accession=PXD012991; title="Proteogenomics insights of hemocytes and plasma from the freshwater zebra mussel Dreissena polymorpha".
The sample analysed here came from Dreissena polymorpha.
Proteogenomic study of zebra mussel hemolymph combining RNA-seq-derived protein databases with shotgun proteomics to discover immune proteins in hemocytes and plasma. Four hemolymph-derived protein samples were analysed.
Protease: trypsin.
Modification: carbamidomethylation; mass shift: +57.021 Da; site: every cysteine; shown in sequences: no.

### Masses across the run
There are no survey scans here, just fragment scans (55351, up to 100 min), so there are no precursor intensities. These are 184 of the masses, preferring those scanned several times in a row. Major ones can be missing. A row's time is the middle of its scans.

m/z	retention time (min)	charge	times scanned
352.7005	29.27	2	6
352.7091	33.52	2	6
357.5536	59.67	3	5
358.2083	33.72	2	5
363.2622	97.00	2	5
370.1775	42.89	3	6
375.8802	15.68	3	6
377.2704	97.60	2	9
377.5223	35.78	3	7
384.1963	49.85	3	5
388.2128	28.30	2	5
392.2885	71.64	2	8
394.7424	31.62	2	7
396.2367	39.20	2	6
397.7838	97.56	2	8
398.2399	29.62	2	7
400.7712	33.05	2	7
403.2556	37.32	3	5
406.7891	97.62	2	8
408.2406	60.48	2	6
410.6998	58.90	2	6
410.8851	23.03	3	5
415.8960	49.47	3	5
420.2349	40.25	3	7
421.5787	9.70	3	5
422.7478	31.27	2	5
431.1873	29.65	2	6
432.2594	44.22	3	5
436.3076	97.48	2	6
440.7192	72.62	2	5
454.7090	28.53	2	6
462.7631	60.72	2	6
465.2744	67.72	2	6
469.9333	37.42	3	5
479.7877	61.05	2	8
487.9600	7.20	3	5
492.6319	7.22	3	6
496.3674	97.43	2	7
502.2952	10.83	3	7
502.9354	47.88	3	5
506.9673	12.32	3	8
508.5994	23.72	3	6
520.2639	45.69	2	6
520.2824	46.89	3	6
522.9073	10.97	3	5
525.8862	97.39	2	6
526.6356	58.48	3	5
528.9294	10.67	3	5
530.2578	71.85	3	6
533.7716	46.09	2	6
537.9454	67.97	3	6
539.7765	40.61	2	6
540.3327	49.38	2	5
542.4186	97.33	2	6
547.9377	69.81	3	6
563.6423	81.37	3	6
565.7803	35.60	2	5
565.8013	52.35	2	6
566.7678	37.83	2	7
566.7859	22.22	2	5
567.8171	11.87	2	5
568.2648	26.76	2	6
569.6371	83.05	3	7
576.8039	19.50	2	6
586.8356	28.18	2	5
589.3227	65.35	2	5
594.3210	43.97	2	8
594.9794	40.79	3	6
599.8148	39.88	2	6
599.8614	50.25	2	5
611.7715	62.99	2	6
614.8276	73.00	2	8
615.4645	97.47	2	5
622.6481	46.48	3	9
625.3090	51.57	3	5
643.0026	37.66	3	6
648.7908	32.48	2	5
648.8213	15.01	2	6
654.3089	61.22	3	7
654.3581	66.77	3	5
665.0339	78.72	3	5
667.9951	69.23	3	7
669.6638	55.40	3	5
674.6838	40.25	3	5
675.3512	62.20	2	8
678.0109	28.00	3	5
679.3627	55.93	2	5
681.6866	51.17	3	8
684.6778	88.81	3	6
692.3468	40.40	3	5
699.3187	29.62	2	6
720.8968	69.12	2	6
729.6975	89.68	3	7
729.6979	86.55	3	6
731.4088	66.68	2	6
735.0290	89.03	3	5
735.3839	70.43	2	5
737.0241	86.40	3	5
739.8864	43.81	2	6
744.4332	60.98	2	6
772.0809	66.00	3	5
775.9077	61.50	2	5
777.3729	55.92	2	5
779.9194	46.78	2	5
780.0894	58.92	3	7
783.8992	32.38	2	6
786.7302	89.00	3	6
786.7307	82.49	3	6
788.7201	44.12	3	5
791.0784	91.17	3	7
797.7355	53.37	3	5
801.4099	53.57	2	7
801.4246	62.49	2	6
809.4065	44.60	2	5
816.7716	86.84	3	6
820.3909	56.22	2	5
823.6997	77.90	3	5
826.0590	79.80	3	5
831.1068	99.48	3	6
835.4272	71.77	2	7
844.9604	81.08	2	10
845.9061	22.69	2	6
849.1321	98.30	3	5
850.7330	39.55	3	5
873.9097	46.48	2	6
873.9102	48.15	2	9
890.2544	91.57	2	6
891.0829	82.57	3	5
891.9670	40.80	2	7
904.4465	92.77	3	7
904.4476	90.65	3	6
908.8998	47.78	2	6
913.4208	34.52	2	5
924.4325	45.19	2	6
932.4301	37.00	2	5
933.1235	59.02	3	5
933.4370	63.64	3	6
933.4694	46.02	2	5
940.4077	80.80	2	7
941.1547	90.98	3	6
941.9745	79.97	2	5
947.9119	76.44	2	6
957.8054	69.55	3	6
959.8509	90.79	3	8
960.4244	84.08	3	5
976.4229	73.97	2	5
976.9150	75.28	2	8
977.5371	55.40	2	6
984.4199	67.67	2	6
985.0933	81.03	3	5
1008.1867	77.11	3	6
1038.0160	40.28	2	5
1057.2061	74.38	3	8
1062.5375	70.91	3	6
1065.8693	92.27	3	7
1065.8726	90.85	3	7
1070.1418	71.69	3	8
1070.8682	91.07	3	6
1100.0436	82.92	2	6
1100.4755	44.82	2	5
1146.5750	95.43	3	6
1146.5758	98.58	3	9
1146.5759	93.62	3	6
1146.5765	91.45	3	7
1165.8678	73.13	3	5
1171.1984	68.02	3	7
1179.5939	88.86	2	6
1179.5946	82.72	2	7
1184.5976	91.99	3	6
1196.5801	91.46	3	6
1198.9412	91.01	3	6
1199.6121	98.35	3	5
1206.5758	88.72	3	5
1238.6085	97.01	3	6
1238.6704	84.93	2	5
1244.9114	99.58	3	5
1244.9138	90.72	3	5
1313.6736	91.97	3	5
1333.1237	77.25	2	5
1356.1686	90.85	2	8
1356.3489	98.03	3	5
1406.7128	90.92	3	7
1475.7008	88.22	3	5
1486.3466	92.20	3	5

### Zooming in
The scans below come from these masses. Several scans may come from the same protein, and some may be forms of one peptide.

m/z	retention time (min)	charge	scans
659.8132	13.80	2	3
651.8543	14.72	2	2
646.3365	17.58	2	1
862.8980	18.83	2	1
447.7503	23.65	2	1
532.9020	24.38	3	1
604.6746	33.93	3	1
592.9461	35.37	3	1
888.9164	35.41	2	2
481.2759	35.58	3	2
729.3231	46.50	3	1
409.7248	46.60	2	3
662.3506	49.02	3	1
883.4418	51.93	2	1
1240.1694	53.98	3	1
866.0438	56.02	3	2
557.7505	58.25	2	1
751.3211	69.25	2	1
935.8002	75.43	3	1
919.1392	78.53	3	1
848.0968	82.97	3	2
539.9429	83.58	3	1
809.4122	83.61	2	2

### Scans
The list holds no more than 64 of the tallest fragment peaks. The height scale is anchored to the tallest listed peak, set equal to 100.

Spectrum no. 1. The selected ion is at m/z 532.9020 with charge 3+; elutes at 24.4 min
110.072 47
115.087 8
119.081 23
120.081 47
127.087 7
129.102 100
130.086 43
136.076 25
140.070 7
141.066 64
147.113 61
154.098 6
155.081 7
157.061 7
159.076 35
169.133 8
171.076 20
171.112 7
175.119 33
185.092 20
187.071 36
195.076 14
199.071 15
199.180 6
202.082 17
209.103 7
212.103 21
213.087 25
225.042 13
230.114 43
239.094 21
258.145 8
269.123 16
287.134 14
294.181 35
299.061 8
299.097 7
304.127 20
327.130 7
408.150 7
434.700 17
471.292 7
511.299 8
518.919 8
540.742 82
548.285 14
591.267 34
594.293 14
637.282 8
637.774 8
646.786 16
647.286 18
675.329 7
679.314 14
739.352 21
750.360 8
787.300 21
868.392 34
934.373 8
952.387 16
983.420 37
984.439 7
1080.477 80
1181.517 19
Assignment: ADTQTPDECREFK (prob. 99%)
Peak assignments:
120.081,immonium F
129.102,y1-H2O
130.086,y1-NH3
147.113,y1
159.076,a2
185.092,int PD-CO
187.071,b2
212.103,int TQ-H2O
213.087,int PD
230.114,int TQ
294.181,y2
434.700,y6(2+)
540.742,y8(2+)
591.267,y9(2+)
646.786,y10-NH3(2+)
647.286,y10-NH3(2+)+i
739.352,y5
787.300,int PDECRE
868.392,y6
983.420,y7
1080.477,y8
1181.517,y9

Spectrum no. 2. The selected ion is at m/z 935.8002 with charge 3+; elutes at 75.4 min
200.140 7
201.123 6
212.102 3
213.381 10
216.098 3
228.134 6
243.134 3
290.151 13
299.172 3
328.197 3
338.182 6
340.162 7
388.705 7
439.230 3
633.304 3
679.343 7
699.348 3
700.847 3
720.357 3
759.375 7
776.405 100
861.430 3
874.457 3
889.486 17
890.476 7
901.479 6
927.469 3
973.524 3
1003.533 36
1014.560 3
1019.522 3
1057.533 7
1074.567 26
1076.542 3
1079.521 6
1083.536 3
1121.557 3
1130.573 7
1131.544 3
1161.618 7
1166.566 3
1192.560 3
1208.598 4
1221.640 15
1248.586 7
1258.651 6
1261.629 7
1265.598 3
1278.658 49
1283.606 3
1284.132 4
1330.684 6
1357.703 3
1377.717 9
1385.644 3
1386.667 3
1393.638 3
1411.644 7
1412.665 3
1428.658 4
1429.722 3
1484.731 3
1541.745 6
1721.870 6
Assignment: KYGDTTK(carb)ELEGYVGFANLPNQVYR (prob. 65%); else K(carb)YGDTTKELEGYVGFANLPNQVYR (prob. 25%)
Peak assignments (first sequence):
200.140,int NL-CO
212.102,int PN
228.134,int NL
243.134,int EL
299.172,int ANL
338.182,y2
340.162,int PNQ
388.705,y6(2+)
439.230,int NLPN
633.304,b11(2+)
679.343,y5
759.375,y6-NH3
776.405,y6
889.486,y7
1003.533,y8
1057.533,y9-NH3
1074.567,y9
1079.521,b9
1221.640,y10
1248.586,b11-NH3
1261.629,y11-NH3
1265.598,b11
1278.658,y11
1377.717,y12
1411.644,b12-NH3
1428.658,b12

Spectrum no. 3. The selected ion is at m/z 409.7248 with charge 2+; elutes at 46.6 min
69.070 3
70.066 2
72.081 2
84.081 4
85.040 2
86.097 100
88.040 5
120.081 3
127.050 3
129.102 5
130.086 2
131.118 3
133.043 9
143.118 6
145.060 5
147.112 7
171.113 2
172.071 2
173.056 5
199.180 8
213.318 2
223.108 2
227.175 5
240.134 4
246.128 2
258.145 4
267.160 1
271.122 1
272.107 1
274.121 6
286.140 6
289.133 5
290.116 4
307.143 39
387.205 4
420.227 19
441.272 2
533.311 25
Assignment: GDIISWK (prob. 90%)
Peak assignments:
84.081,immonium K-NH3
86.097,immonium L/I
88.040,immonium D
129.102,y1-H2O
130.086,y1-NH3
145.060,a2
147.112,y1
173.056,b2
199.180,int II-CO
227.175,int II
258.145,a3
267.160,y4(2+)
274.121,int SW
286.140,b3
387.205,int ISW
420.227,y3
533.311,y4

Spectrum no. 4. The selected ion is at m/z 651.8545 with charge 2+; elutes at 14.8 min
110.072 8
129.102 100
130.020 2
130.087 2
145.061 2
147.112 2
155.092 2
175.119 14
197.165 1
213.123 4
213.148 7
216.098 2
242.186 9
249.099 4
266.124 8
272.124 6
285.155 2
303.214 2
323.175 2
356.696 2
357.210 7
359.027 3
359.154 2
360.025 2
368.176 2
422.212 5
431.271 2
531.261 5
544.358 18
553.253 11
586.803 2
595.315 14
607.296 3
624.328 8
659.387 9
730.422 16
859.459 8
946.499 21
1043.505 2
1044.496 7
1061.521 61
Assignment: LKDSEADLQKR (prob. 99%)
Peak assignments:
175.119,y1
242.186,b2
303.214,y2
357.210,b3
431.271,y3
531.261,y9(2+)
544.358,y4
586.803,y10-NH3(2+)
595.315,y10(2+)
659.387,y5
730.422,y6
859.459,y7
946.499,y8
1043.505,y9-H2O
1044.496,y9-NH3
1061.521,y9

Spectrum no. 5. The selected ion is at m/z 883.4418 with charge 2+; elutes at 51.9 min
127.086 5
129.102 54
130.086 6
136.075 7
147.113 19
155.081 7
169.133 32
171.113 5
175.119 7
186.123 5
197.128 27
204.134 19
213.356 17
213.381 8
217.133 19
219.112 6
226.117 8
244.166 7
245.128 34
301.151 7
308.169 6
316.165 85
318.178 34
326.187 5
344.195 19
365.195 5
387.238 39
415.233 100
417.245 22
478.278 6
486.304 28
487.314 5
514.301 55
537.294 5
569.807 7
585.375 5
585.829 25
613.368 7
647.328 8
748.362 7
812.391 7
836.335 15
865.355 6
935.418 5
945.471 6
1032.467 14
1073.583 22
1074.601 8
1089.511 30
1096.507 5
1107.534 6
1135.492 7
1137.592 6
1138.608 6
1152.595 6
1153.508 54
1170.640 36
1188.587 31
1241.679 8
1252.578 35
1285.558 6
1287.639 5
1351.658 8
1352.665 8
Assignment: VPFAVVGSNM(ox)TTEVNGK (prob. 99%)
Peak assignments:
129.102,y1-H2O
130.086,y1-NH3
147.113,y1
169.133,a2
171.113,int AV
186.123,y2-H2O
197.128,b2
204.134,y2
217.133,int PF-CO
219.112,int FA
245.128,int PF
301.151,y3-NH3
316.165,int PFA
318.178,y3
326.187,b3-H2O
344.195,b3
387.238,a4
415.233,b4
417.245,y4
486.304,a5
514.301,b5
585.375,a6
613.368,b6
647.328,y6
1089.511,y11-CH4SO
1096.507,y10
1135.492,y11-H2O
1153.508,y11
1188.587,y12-CH4SO
1252.578,y12
1351.658,y13
1352.665,y13+i

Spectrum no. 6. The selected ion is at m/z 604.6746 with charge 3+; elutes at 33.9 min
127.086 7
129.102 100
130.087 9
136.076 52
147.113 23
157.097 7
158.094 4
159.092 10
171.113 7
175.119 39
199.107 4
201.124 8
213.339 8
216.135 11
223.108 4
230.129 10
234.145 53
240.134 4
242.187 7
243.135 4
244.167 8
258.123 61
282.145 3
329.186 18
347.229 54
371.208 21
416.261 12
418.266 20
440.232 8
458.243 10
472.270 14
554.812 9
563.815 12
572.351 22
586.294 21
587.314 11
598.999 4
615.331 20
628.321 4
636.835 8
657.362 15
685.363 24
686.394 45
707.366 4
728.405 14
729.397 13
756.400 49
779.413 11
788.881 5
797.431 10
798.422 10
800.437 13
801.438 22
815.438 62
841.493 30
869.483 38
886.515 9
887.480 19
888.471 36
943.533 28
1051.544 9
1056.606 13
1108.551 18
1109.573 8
Assignment: VDRTNVALKENGVQLR (prob. 99%)
Peak assignments:
158.094,y1-NH3
175.119,y1
371.208,b3
416.261,y3
472.270,y8(2+)
554.812,b10-H2O(2+)
563.815,b10(2+)
572.351,y5
586.294,b5
598.999,precursor-NH3(3+)
685.363,b6
686.394,y6
728.405,a7
756.400,b7
797.431,y7-H2O
815.438,y7
841.493,a8
869.483,b8
943.533,y8

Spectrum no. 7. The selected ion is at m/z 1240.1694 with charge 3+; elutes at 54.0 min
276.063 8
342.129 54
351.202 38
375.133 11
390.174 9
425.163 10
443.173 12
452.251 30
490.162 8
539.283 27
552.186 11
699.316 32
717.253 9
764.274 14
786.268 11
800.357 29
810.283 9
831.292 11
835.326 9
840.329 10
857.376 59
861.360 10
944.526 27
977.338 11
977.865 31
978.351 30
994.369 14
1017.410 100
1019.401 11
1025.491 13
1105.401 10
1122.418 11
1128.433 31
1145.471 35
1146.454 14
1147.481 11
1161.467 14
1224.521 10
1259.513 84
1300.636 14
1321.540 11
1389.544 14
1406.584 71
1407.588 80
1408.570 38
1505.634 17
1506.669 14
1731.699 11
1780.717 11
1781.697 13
Assignment: SGIPDETCN(deam)NYQAKDQDCDVFNQCGTCSTFGK selected as M+1 (prob. 30%); else SGIPDETCNN(deam)YQAKDQDCDVFNQCGTCSTFGK selected as M+1 (prob. 25%); else SGIPDETCNNYQAKDQDCDVFNQCGTCSTFGK selected as M+2 (prob. 20%); else SGIPDETCNNYQ(deam)AKDQDCDVFNQCGTCSTFGK selected as M+1 (prob. 5%)
Peak assignments (first sequence):
276.063,int CN(deam)
342.129,int PDE
351.202,y3
375.133,int CDV
390.174,int FNQ
452.251,y4
490.162,int DCDV
539.283,y5
699.316,y6
800.357,y7
857.376,y8
1017.410,y9
1128.433,y10-NH3
1145.471,y10
1259.513,y11
1389.544,y12-NH3
1406.584,y12
1407.588,y12+i
1505.634,y13
1780.717,y15

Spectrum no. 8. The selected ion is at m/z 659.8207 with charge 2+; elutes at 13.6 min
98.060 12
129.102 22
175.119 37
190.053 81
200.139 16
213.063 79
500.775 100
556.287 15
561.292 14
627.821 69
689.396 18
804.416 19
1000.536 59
Assignment: (ac)-M(ox)EPVDKEKER (prob. 99%)
Peak assignments:
175.119,y1
190.053,b1
500.775,y8(2+)
556.287,y9-H2O(2+)
561.292,y4
627.821,precursor-CH4SO(2+)
689.396,y5
804.416,y6
1000.536,y8

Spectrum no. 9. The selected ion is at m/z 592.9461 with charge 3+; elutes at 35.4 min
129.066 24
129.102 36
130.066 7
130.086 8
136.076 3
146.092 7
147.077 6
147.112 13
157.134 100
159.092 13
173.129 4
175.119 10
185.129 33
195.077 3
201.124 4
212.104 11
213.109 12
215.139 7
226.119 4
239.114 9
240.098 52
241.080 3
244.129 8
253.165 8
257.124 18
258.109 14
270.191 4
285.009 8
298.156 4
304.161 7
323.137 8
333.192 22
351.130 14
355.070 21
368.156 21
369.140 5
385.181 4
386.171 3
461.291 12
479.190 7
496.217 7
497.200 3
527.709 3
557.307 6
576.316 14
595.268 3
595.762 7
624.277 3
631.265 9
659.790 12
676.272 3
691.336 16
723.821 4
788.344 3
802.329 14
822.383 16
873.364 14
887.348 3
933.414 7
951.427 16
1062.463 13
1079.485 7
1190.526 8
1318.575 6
Assignment: ALEQQQQEMDDKWK (prob. 99%)
Peak assignments:
129.102,y1-H2O
130.086,y1-NH3
147.112,y1
157.134,a2
159.092,immonium W
185.129,b2
240.098,int EQ-H2O
244.129,int DK
257.124,int QQ
258.109,int EQ
333.192,y2
385.181,int QQQ
461.291,y3
576.316,y4
595.268,y9-H2O(2+)
595.762,y9-NH3(2+)
659.790,y10-NH3(2+)
691.336,y5
723.821,y11-NH3(2+)
788.344,y12-NH3(2+)
822.383,y6
933.414,y7-H2O
951.427,y7
1062.463,y8-NH3
1079.485,y8
1190.526,y9-NH3
1318.575,y10-NH3

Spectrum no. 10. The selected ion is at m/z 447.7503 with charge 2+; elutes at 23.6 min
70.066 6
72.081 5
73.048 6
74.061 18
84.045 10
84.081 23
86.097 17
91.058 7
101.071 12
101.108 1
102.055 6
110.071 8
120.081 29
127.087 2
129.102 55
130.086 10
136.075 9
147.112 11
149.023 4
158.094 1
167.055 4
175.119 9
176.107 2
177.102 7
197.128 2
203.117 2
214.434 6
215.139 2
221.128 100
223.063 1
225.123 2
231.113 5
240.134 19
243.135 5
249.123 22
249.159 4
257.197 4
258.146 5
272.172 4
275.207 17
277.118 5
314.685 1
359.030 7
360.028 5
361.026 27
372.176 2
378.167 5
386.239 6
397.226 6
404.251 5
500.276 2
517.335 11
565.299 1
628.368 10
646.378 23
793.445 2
Assignment: TFELEKK (prob. 99%)
Peak assignments:
74.061,a1
84.045,immonium E-H2O
84.081,immonium K-NH3
86.097,immonium L/I
101.108,immonium K
102.055,immonium E
120.081,immonium F
129.102,y1-H2O
130.086,y1-NH3
147.112,y1
215.139,int EL-CO
221.128,a2
225.123,int EL-H2O
231.113,b2-H2O
240.134,int EK-H2O
243.135,int EL
249.123,b2
257.197,y2-H2O
258.146,int EK
275.207,y2
277.118,int FE
314.685,y5-H2O(2+)
372.176,int ELE
378.167,b3
386.239,y3-H2O
397.226,y6(2+)
404.251,y3
517.335,y4
628.368,y5-H2O
646.378,y5
793.445,y6

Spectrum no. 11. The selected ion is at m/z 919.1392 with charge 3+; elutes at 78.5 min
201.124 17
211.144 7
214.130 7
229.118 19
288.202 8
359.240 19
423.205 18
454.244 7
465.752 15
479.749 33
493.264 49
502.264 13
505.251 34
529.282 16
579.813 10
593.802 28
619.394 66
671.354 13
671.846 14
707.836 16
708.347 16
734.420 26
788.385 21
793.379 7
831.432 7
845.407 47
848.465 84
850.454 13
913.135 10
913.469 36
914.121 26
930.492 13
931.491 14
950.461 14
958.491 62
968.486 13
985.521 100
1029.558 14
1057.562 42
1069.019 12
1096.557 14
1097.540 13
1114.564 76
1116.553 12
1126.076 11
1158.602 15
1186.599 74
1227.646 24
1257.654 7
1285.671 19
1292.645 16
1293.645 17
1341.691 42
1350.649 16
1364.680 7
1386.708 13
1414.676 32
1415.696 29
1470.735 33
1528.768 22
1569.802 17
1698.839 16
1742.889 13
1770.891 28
Assignment: GRQYPWGIVEVENLEHNDFLALR (prob. 99%)
Peak assignments:
201.124,int VE-CO
214.130,b2
229.118,int VE
288.202,y2
359.240,y3
423.205,b7(2+)
454.244,int PWGI
479.749,b8(2+)
493.264,y8(2+)
505.251,b4
529.282,b9(2+)
593.802,b10(2+)
619.394,y5
671.354,y11(2+)
734.420,y6
788.385,b6
831.432,y7-NH3
845.407,b7
848.465,y7
913.135,precursor-H2O(3+)
913.469,precursor-NH3(3+)
930.492,a8
931.491,a8+i
958.491,b8
968.486,y8-NH3
985.521,y8
1029.558,a9
1057.562,b9
1069.019,b18(2+)
1096.557,y9-H2O
1097.540,y9-NH3
1114.564,y9
1126.076,y19(2+)
1158.602,a10
1186.599,b10
1227.646,y10
1285.671,b11
1341.691,y11
1470.735,y12
1528.768,b13
1569.802,y13
1698.839,y14
1742.889,a15
1770.891,b15

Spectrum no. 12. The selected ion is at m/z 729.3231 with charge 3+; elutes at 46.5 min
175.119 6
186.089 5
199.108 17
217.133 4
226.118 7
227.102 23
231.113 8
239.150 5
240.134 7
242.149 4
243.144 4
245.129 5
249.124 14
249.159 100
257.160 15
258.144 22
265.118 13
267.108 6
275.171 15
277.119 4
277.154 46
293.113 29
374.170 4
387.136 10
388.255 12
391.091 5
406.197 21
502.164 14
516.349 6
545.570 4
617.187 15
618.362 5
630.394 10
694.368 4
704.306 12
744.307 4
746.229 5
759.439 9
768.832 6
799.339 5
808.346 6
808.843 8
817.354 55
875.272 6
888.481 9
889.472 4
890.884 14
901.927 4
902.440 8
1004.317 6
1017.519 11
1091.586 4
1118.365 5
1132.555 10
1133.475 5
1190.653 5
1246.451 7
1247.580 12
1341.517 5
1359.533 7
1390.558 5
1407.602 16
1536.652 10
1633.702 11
Assignment: IYEFPECDDEEENKIQK (prob. 99%)
Peak assignments:
199.108,int PE-CO
217.133,int FP-CO
227.102,int PE
242.149,int IQ
243.144,int NK
245.129,int FP
249.124,int EF-CO
249.159,a2
257.160,y2-H2O
258.144,y2-NH3
265.118,int YE-CO
275.171,y2
277.119,int EF
277.154,b2
293.113,int YE
374.170,int EFP
387.136,int PEC
388.255,y3
391.091,int CDD
406.197,b3
502.164,int PECD
516.349,y4
617.187,int PECDD
630.394,y5
704.306,y11(2+)
746.229,int PECDDE
759.439,y6
768.832,y12(2+)
808.346,y13-H2O(2+)
808.843,y13-NH3(2+)
817.354,y13(2+)
888.481,y7
890.884,y14(2+)
1017.519,y8
1132.555,y9
1247.580,y10
1407.602,y11
1536.652,y12
1633.702,y13

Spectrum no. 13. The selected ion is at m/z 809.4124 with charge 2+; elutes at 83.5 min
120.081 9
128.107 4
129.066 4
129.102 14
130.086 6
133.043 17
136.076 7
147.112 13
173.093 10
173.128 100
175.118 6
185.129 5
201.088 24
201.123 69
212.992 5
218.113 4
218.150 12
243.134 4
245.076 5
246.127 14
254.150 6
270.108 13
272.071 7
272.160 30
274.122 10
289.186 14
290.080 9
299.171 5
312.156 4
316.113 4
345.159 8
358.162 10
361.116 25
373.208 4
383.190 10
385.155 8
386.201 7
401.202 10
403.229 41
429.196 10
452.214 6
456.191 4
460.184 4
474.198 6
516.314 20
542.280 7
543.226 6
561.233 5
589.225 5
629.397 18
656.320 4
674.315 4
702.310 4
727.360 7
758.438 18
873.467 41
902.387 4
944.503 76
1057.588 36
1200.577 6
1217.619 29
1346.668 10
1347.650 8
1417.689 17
Assignment: SIAECLADELINAAK (prob. 99%)
Peak assignments:
129.102,y1-H2O
130.086,y1-NH3
133.043,immonium C(cam)
147.112,y1
173.093,int AE-CO
173.128,a2
185.129,int IA
201.088,int AE
201.123,b2
218.150,y2
243.134,int EL
245.076,int DE
246.127,int CL-CO
254.150,b3-H2O
272.071,int EC-H2O
272.160,b3
274.122,int CL
289.186,y3
290.080,int EC
299.171,int INA
316.113,int ADE
345.159,int CLA
358.162,int DEL
361.116,int AEC
373.208,a4
383.190,b4-H2O
386.201,y4-NH3
401.202,b4
403.229,y4
429.196,int LADE
460.184,int CLAD
474.198,int IAEC
516.314,y5
543.226,b5-H2O
561.233,b5
629.397,y6
674.315,b6
758.438,y7
873.467,y8
944.503,y9
1057.588,y10
1217.619,y11
1346.668,y12
1417.689,y13

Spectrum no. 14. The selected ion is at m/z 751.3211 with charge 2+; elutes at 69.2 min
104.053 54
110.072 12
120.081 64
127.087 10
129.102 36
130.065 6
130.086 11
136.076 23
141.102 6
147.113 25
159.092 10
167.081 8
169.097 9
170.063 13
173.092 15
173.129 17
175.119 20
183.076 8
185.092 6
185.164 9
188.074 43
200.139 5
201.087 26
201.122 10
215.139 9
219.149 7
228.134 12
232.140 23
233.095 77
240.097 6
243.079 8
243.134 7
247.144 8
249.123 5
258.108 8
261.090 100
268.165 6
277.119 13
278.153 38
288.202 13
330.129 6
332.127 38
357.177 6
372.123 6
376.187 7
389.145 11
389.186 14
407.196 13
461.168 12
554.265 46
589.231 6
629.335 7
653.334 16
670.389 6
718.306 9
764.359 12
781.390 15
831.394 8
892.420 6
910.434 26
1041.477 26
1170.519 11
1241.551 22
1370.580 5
Assignment: MEAEMEQVFEMK (prob. 99%)
Peak assignments:
104.053,immonium M
120.081,immonium F
129.102,y1-H2O
130.086,y1-NH3
147.113,y1
173.092,int EA-CO
183.076,int EA-H2O
200.139,int QV-CO
201.087,int EA
219.149,int VF-CO
228.134,int QV
233.095,a2
240.097,int EQ-H2O
243.079,b2-H2O
247.144,int VF
249.123,int FE-CO
258.108,int EQ
261.090,b2
277.119,int FE
278.153,y2
330.129,int EAE
332.127,b3
357.177,int EQV
376.187,int VFE
389.145,int MEQ
389.186,y3-H2O
407.196,y3
461.168,b4
554.265,y4
653.334,y5
764.359,y6-NH3
781.390,y6
892.420,y7-H2O
910.434,y7
1041.477,y8
1170.519,y9
1241.551,y10

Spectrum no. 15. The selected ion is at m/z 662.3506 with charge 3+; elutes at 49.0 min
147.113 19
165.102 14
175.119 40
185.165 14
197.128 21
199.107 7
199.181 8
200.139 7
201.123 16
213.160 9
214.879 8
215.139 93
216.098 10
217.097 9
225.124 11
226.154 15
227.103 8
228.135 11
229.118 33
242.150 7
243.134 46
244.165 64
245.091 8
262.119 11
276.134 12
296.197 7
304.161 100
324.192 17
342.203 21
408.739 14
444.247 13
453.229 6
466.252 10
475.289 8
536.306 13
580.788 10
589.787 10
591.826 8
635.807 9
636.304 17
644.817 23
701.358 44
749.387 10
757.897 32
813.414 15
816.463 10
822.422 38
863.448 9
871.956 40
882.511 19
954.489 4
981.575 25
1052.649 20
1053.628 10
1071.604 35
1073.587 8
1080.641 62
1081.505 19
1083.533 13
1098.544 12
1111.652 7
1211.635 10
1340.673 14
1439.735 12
Assignment: EIVELIQNDDKLRDER (prob. 99%)
Peak assignments:
175.119,y1
201.123,int VE-CO
215.139,a2
225.124,b2-H2O
229.118,int VE
242.150,int IQ
243.134,b2
304.161,y2
324.192,b3-H2O
342.203,b3
408.739,y6(2+)
466.252,y7(2+)
580.788,y9(2+)
635.807,y10-H2O(2+)
636.304,y10-NH3(2+)
644.817,y10(2+)
701.358,y11(2+)
749.387,y12-NH3(2+)
757.897,y12(2+)
813.414,y13-H2O(2+)
816.463,y6
822.422,y13(2+)
863.448,y14-NH3(2+)
871.956,y14(2+)
Further peaks fit a co-eluting peptide: IVVELRGDVVPK (2+, m/z 662.40): y1 147.113, b2 213.160, y2 244.165, b8 882.511, b9 981.575, b10 1080.641, y10 1111.652

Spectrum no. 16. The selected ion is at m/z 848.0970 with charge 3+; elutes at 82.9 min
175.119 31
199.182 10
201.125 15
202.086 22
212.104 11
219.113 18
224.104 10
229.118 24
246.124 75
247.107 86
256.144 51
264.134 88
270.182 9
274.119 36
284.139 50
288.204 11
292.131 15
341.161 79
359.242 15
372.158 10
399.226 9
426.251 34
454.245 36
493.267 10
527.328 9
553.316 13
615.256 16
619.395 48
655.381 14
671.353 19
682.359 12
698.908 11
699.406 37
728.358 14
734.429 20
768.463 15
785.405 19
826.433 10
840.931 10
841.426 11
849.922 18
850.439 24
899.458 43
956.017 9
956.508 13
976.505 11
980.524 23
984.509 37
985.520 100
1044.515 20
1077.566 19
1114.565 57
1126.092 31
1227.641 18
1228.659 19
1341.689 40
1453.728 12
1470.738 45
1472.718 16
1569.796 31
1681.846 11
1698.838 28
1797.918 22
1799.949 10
Compared with scan 11, the neutral mass is about 213.13 Da lighter. Shared peaks include scan 11's y9, y10, y11, y11(2+), y12, y13, y14 and y19(2+). Moved by the same mass: scan 11's b4 to 292.131 (b2 here).
Assignment: QYPWGIVEVENLEHNDFLALR (prob. 99%)
Peak assignments:
175.119,y1
201.125,int VE-CO
229.118,int VE
256.144,int PW-CO
264.134,a2
270.182,int GIV
274.119,b2-H2O
284.139,int PW
288.204,y2
292.131,b2
341.161,int PWG
359.242,y3
372.158,b3-NH3
399.226,int GIVE
454.245,int PWGI
493.267,y8(2+)
553.316,int PWGIV
615.256,b5-NH3
619.395,y5
671.353,y11(2+)
682.359,int PWGIVE
734.429,y6
785.405,y13(2+)
826.433,b7-H2O
840.931,y14-H2O(2+)
841.426,y14-NH3(2+)
849.922,y14(2+)
899.458,y15(2+)
956.017,y16(2+)
984.509,y17(2+)
985.520,y8
1077.566,y18(2+)
1114.565,y9
1126.092,y19(2+)
1227.641,y10
1341.689,y11
1453.728,y12-NH3
1470.738,y12
1569.796,y13
1681.846,y14-NH3
1698.838,y14
1797.918,y15

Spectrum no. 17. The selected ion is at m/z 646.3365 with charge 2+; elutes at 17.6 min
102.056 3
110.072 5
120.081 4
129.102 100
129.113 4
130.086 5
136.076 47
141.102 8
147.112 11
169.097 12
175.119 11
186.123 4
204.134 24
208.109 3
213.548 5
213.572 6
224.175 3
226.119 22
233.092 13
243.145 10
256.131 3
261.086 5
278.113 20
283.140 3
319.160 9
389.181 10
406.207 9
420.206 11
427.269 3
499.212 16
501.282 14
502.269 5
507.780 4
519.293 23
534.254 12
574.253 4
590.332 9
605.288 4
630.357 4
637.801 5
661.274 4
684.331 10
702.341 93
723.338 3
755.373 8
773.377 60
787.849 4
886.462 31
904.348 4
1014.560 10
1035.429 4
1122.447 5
Assignment: YNKLAPANTDGK (prob. 99%)
Peak assignments:
129.102,y1-H2O
130.086,y1-NH3
136.076,immonium Y
141.102,int AP-CO
147.112,y1
169.097,int AP
186.123,y2-H2O
204.134,y2
243.145,int NK
261.086,b2-NH3
278.113,b2
283.140,int PAN
319.160,y3
389.181,b3-NH3
406.207,b3
420.206,y4
499.212,int PANTD
501.282,b4-H2O
502.269,b4-NH3
507.780,y10(2+)
519.293,b4
534.254,y5
590.332,b5
605.288,y6
684.331,y7-H2O
702.341,y7
755.373,y8-H2O
773.377,y8
886.462,y9
1014.560,y10

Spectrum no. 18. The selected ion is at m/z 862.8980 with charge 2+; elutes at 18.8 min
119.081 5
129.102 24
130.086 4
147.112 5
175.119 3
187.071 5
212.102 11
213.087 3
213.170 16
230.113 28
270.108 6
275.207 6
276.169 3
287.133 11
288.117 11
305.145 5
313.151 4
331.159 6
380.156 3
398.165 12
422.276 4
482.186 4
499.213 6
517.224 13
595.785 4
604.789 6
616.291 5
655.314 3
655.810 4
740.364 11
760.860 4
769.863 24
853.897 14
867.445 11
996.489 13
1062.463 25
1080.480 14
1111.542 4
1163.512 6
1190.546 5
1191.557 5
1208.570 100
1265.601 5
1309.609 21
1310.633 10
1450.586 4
Against scan 1, the neutral mass is about 128.10 Da heavier. The peaks in common include that scan's b2 and y1. Shifted by that mass, divided by the ion's charge: scan 1's y2 to 422.276 (y3 here), y5 to 867.445 (y6 here), y6 to 996.489 (y7 here), y8 to 1208.570 (y9 here), y8(2+) to 604.789 (y9(2+) here).
Assignment: ADTQTPDECREFKK (prob. 99%)
Peak assignments:
129.102,y1-H2O
130.086,y1-NH3
147.112,y1
187.071,b2
212.102,int TQ-H2O
213.087,int PD
230.113,int TQ
270.108,b3-H2O
275.207,y2
276.169,int FK
288.117,b3
313.151,int TQT-H2O
331.159,int TQT
398.165,b4-H2O
422.276,y3
499.213,b5-H2O
517.224,b5
595.785,y9-H2O(2+)
604.789,y9(2+)
655.314,y10(2+)
655.810,y10(2+)+i
760.860,y12-H2O(2+)
769.863,y12(2+)
853.897,precursor-H2O(2+)
867.445,y6
996.489,y7
1190.546,y9-H2O
1191.557,y9-NH3
1208.570,y9
1309.609,y10
1450.586,b12

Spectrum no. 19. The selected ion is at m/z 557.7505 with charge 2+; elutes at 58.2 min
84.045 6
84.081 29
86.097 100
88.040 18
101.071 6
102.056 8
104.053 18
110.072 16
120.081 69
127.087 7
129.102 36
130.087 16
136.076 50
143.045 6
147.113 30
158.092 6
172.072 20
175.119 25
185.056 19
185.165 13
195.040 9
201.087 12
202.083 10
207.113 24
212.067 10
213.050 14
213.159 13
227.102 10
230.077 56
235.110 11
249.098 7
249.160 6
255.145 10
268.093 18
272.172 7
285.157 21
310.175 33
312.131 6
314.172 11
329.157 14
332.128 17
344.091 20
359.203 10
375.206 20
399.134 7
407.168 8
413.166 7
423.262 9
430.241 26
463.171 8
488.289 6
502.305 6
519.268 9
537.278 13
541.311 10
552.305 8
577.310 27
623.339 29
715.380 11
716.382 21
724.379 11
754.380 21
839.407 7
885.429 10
Assignment: DNMMAEIYK (prob. 99%)
Peak assignments:
84.045,immonium E-H2O
84.081,immonium K-NH3
86.097,immonium L/I
88.040,a1
102.056,immonium E
104.053,immonium M
129.102,y1-H2O
130.087,y1-NH3
136.076,immonium Y
147.113,y1
201.087,int AE
202.083,a2
212.067,b2-H2O
213.050,b2-NH3
230.077,b2
310.175,y2
314.172,int AEI
332.128,int MAE
344.091,b3-NH3
423.262,y3
463.171,int MMAE
552.305,y4
623.339,y5
754.380,y6
885.429,y7

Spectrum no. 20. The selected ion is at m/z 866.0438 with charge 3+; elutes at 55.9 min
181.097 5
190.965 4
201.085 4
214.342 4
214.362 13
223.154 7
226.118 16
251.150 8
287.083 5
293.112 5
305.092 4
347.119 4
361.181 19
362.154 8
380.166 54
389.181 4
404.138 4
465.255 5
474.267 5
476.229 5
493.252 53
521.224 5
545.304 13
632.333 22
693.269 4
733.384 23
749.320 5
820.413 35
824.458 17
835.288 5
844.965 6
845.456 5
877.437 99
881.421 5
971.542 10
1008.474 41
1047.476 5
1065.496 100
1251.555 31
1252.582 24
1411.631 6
Assignment: NQHIPQYCGSCWGMGSTSALADR (prob. 99%)
Peak assignments:
181.097,y3(2+)
223.154,int HI-CO
226.118,int PQ
251.150,int HI
305.092,int CGS
361.181,y3
362.154,b3-H2O
380.166,b3
389.181,int PQY
404.138,int CWG
465.255,a4
474.267,y4
476.229,b4-NH3
493.252,b4
521.224,b8(2+)
545.304,y5
632.333,y6
693.269,int PQYCGS
733.384,y7
820.413,y8
877.437,y9
881.421,b7
1008.474,y10
1047.476,y11-H2O
1065.496,y11
1251.555,y12
1411.631,y13

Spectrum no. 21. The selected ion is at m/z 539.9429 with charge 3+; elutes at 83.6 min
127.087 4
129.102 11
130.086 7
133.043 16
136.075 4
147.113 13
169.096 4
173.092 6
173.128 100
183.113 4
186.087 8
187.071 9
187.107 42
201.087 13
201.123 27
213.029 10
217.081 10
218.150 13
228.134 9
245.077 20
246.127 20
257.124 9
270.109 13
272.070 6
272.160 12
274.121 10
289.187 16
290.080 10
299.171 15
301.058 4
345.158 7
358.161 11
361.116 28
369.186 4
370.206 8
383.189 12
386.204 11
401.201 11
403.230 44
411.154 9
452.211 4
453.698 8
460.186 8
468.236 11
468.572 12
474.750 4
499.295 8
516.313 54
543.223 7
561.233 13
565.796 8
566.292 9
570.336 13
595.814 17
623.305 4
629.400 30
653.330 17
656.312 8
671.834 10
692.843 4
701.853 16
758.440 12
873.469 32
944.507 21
The same neutral mass as scan 13, in a different charge state and at about the same time. The peaks in common include scan 13's y2, y3, y4, y5, y6, y7, y8 and y9.
Assignment: SIAECLADELINAAK (prob. 99%)
Peak assignments:
129.102,y1-H2O
130.086,y1-NH3
133.043,immonium C(cam)
147.113,y1
173.092,int AE-CO
173.128,a2
183.113,b2-H2O
186.087,int NA
187.071,int AD
201.087,int AE
201.123,b2
217.081,int DE-CO
218.150,y2
228.134,int IN
245.077,int DE
246.127,int CL-CO
257.124,int NAA
272.070,int EC-H2O
272.160,b3
274.121,int CL
289.187,y3
290.080,int EC
299.171,int INA
345.158,int CLA
358.161,int DEL
361.116,int AEC
370.206,int INAA
383.189,b4-H2O
386.204,y4-NH3
401.201,b4
403.230,y4
460.186,int CLAD
516.313,y5
543.223,b5-H2O
561.233,b5
629.400,y6
656.312,b6-H2O
758.440,y7
873.469,y8
944.507,y9

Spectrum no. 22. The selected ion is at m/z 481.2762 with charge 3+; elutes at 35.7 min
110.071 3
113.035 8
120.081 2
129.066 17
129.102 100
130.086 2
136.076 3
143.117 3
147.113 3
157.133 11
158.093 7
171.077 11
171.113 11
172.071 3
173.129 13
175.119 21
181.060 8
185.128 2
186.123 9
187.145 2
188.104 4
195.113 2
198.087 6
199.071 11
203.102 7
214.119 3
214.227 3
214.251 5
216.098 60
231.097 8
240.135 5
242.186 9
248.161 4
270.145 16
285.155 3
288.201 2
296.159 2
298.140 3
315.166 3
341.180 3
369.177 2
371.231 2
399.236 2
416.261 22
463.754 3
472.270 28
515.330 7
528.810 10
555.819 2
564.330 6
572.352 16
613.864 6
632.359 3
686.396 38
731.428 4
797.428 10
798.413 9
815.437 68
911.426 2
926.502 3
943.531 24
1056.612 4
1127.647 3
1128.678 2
Relative to scan 6, this peptide measures about 370.20 Da lighter. The peaks in common include scan 6's y1, y3, y5, y6, y7, y8 and y8(2+). Moved by the same mass: that scan's b5 to 216.098 (b2 here), b6 to 315.166 (b3 here).
Assignment: TNVALKENGVQLR (prob. 99%)
Peak assignments:
143.117,int VA-CO
157.133,int AL-CO
158.093,y1-NH3
171.113,int VA
172.071,int NG
175.119,y1
185.128,int AL
186.123,int NV-CO
188.104,a2
198.087,b2-H2O
199.071,b2-NH3
214.119,int NV
216.098,b2
242.186,int LK
285.155,int NVA
288.201,y2
298.140,b3-NH3
315.166,b3
369.177,b4-NH3
371.231,int LKE
399.236,y3-NH3
416.261,y3
463.754,y8-NH3(2+)
472.270,y8(2+)
515.330,y4
528.810,y9(2+)
555.819,y10-NH3(2+)
564.330,y10(2+)
572.352,y5
613.864,y11(2+)
686.396,y6
797.428,y7-H2O
798.413,y7-NH3
815.437,y7
926.502,y8-NH3
943.531,y8
1056.612,y9
1127.647,y10

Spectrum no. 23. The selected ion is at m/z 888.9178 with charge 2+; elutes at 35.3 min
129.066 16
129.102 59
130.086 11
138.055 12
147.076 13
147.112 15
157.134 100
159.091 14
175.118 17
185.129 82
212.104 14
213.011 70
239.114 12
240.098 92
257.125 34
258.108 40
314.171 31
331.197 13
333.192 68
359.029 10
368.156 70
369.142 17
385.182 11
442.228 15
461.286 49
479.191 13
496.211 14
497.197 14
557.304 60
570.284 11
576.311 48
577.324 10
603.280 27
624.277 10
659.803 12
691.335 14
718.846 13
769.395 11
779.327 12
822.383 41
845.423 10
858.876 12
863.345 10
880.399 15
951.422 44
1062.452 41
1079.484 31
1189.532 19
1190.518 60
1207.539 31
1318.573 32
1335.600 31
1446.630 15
The same neutral mass as scan 9, in a different charge state and at about the same time. Recurring here: scan 9's y1, y2, y3, y4, y5, y6, y7 and y8.
Assignment: ALEQQQQEMDDKWK (prob. 99%)
Peak assignments:
129.102,y1-H2O
130.086,y1-NH3
147.112,y1
157.134,a2
159.091,immonium W
185.129,b2
240.098,int EQ-H2O
257.125,int QQ
258.108,int EQ
314.171,b3
333.192,y2
385.182,int QQQ
442.228,b4
461.286,y3
570.284,b5
576.311,y4
691.335,y5
822.383,y6
880.399,precursor-NH3(2+)
951.422,y7
1062.452,y8-NH3
1079.484,y8
1189.532,y9-H2O
1190.518,y9-NH3
1207.539,y9
1318.573,y10-NH3
1335.600,y10
1446.630,y11-NH3

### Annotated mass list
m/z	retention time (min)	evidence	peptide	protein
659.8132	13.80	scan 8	(ac)-M(ox)EPVDKEKER	Septin-7 (A0A9D3Y618)
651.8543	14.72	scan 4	LKDSEADLQKR	Septin-7 (A0A9D3Y618)
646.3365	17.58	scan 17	YNKLAPANTDGK	Septin-7 (A0A9D3Y618)
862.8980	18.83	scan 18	ADTQTPDECREFKK	Septin-7 (A0A9D3Y618)
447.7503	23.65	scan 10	TFELEKK	Septin-7 (A0A9D3Y618)
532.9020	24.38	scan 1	ADTQTPDECREFK	Septin-7 (A0A9D3Y618)
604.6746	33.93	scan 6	VDRTNVALKENGVQLR	Septin-7 (A0A9D3Y618)
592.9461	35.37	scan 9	ALEQQQQEMDDKWK	Septin-7 (A0A9D3Y618)
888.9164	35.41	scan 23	ALEQQQQEMDDKWK	Septin-7 (A0A9D3Y618)
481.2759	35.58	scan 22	TNVALKENGVQLR	Septin-7 (A0A9D3Y618)
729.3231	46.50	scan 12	IYEFPECDDEEENKIQK	Septin-7 (A0A9D3Y618)
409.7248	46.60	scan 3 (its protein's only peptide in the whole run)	GDIISWK	Uncharacterized protein (A0A9D4JSM0) (rests on one peptide)
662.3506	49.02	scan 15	EIVELIQNDDKLRDER	ENTH domain-containing protein (A0A9D4EZY4)
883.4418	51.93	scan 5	VPFAVVGSNM(ox)TTEVNGK	Septin-7 (A0A9D3Y618)
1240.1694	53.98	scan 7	SGIPDETCN(deam)NYQAKDQDCDVFNQCGTCSTFGK selected as M+1 (uncertain)	cathepsin X (A0A9D4LAR8)
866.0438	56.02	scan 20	NQHIPQYCGSCWGMGSTSALADR	cathepsin X (A0A9D4LAR8)
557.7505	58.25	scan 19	DNMMAEIYK	cathepsin X (A0A9D4LAR8)
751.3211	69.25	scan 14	MEAEMEQVFEMK	Septin-7 (A0A9D3Y618)
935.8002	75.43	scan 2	KYGDTTK(carb)ELEGYVGFANLPNQVYR (site uncertain)	Septin-7 (A0A9D3Y618)
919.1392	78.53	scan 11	GRQYPWGIVEVENLEHNDFLALR	Septin-7 (A0A9D3Y618)
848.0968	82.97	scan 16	QYPWGIVEVENLEHNDFLALR	Septin-7 (A0A9D3Y618)
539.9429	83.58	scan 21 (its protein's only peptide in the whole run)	SIAECLADELINAAK	Small ribosomal subunit protein uS7 domain-containing protein (A0A9D4J393) (rests on one peptide)
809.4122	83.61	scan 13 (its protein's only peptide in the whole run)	SIAECLADELINAAK	Small ribosomal subunit protein uS7 domain-containing protein (A0A9D4J393) (rests on one peptide)

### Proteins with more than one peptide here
- Scans 1, 2, 4, 5, 6, 8, 9, 10, 11, 12, 14, 16, 17, 18, 22 and 23: 15 peptides of Septin-7 (DPMN_193082, A0A9D3Y618). These scans cover residues 69-78, 81-104, 155-170, 258-271, 284-300, 306-322, 326-348, 373-384, 412-423, 431-441 and 448-468 of its 495 residues.
- Scans 7, 19 and 20: 3 peptides of cathepsin X (DPMN_097718, A0A9D4LAR8). These scans cover residues 88-110, 153-184 and 206-214 of its 317 residues.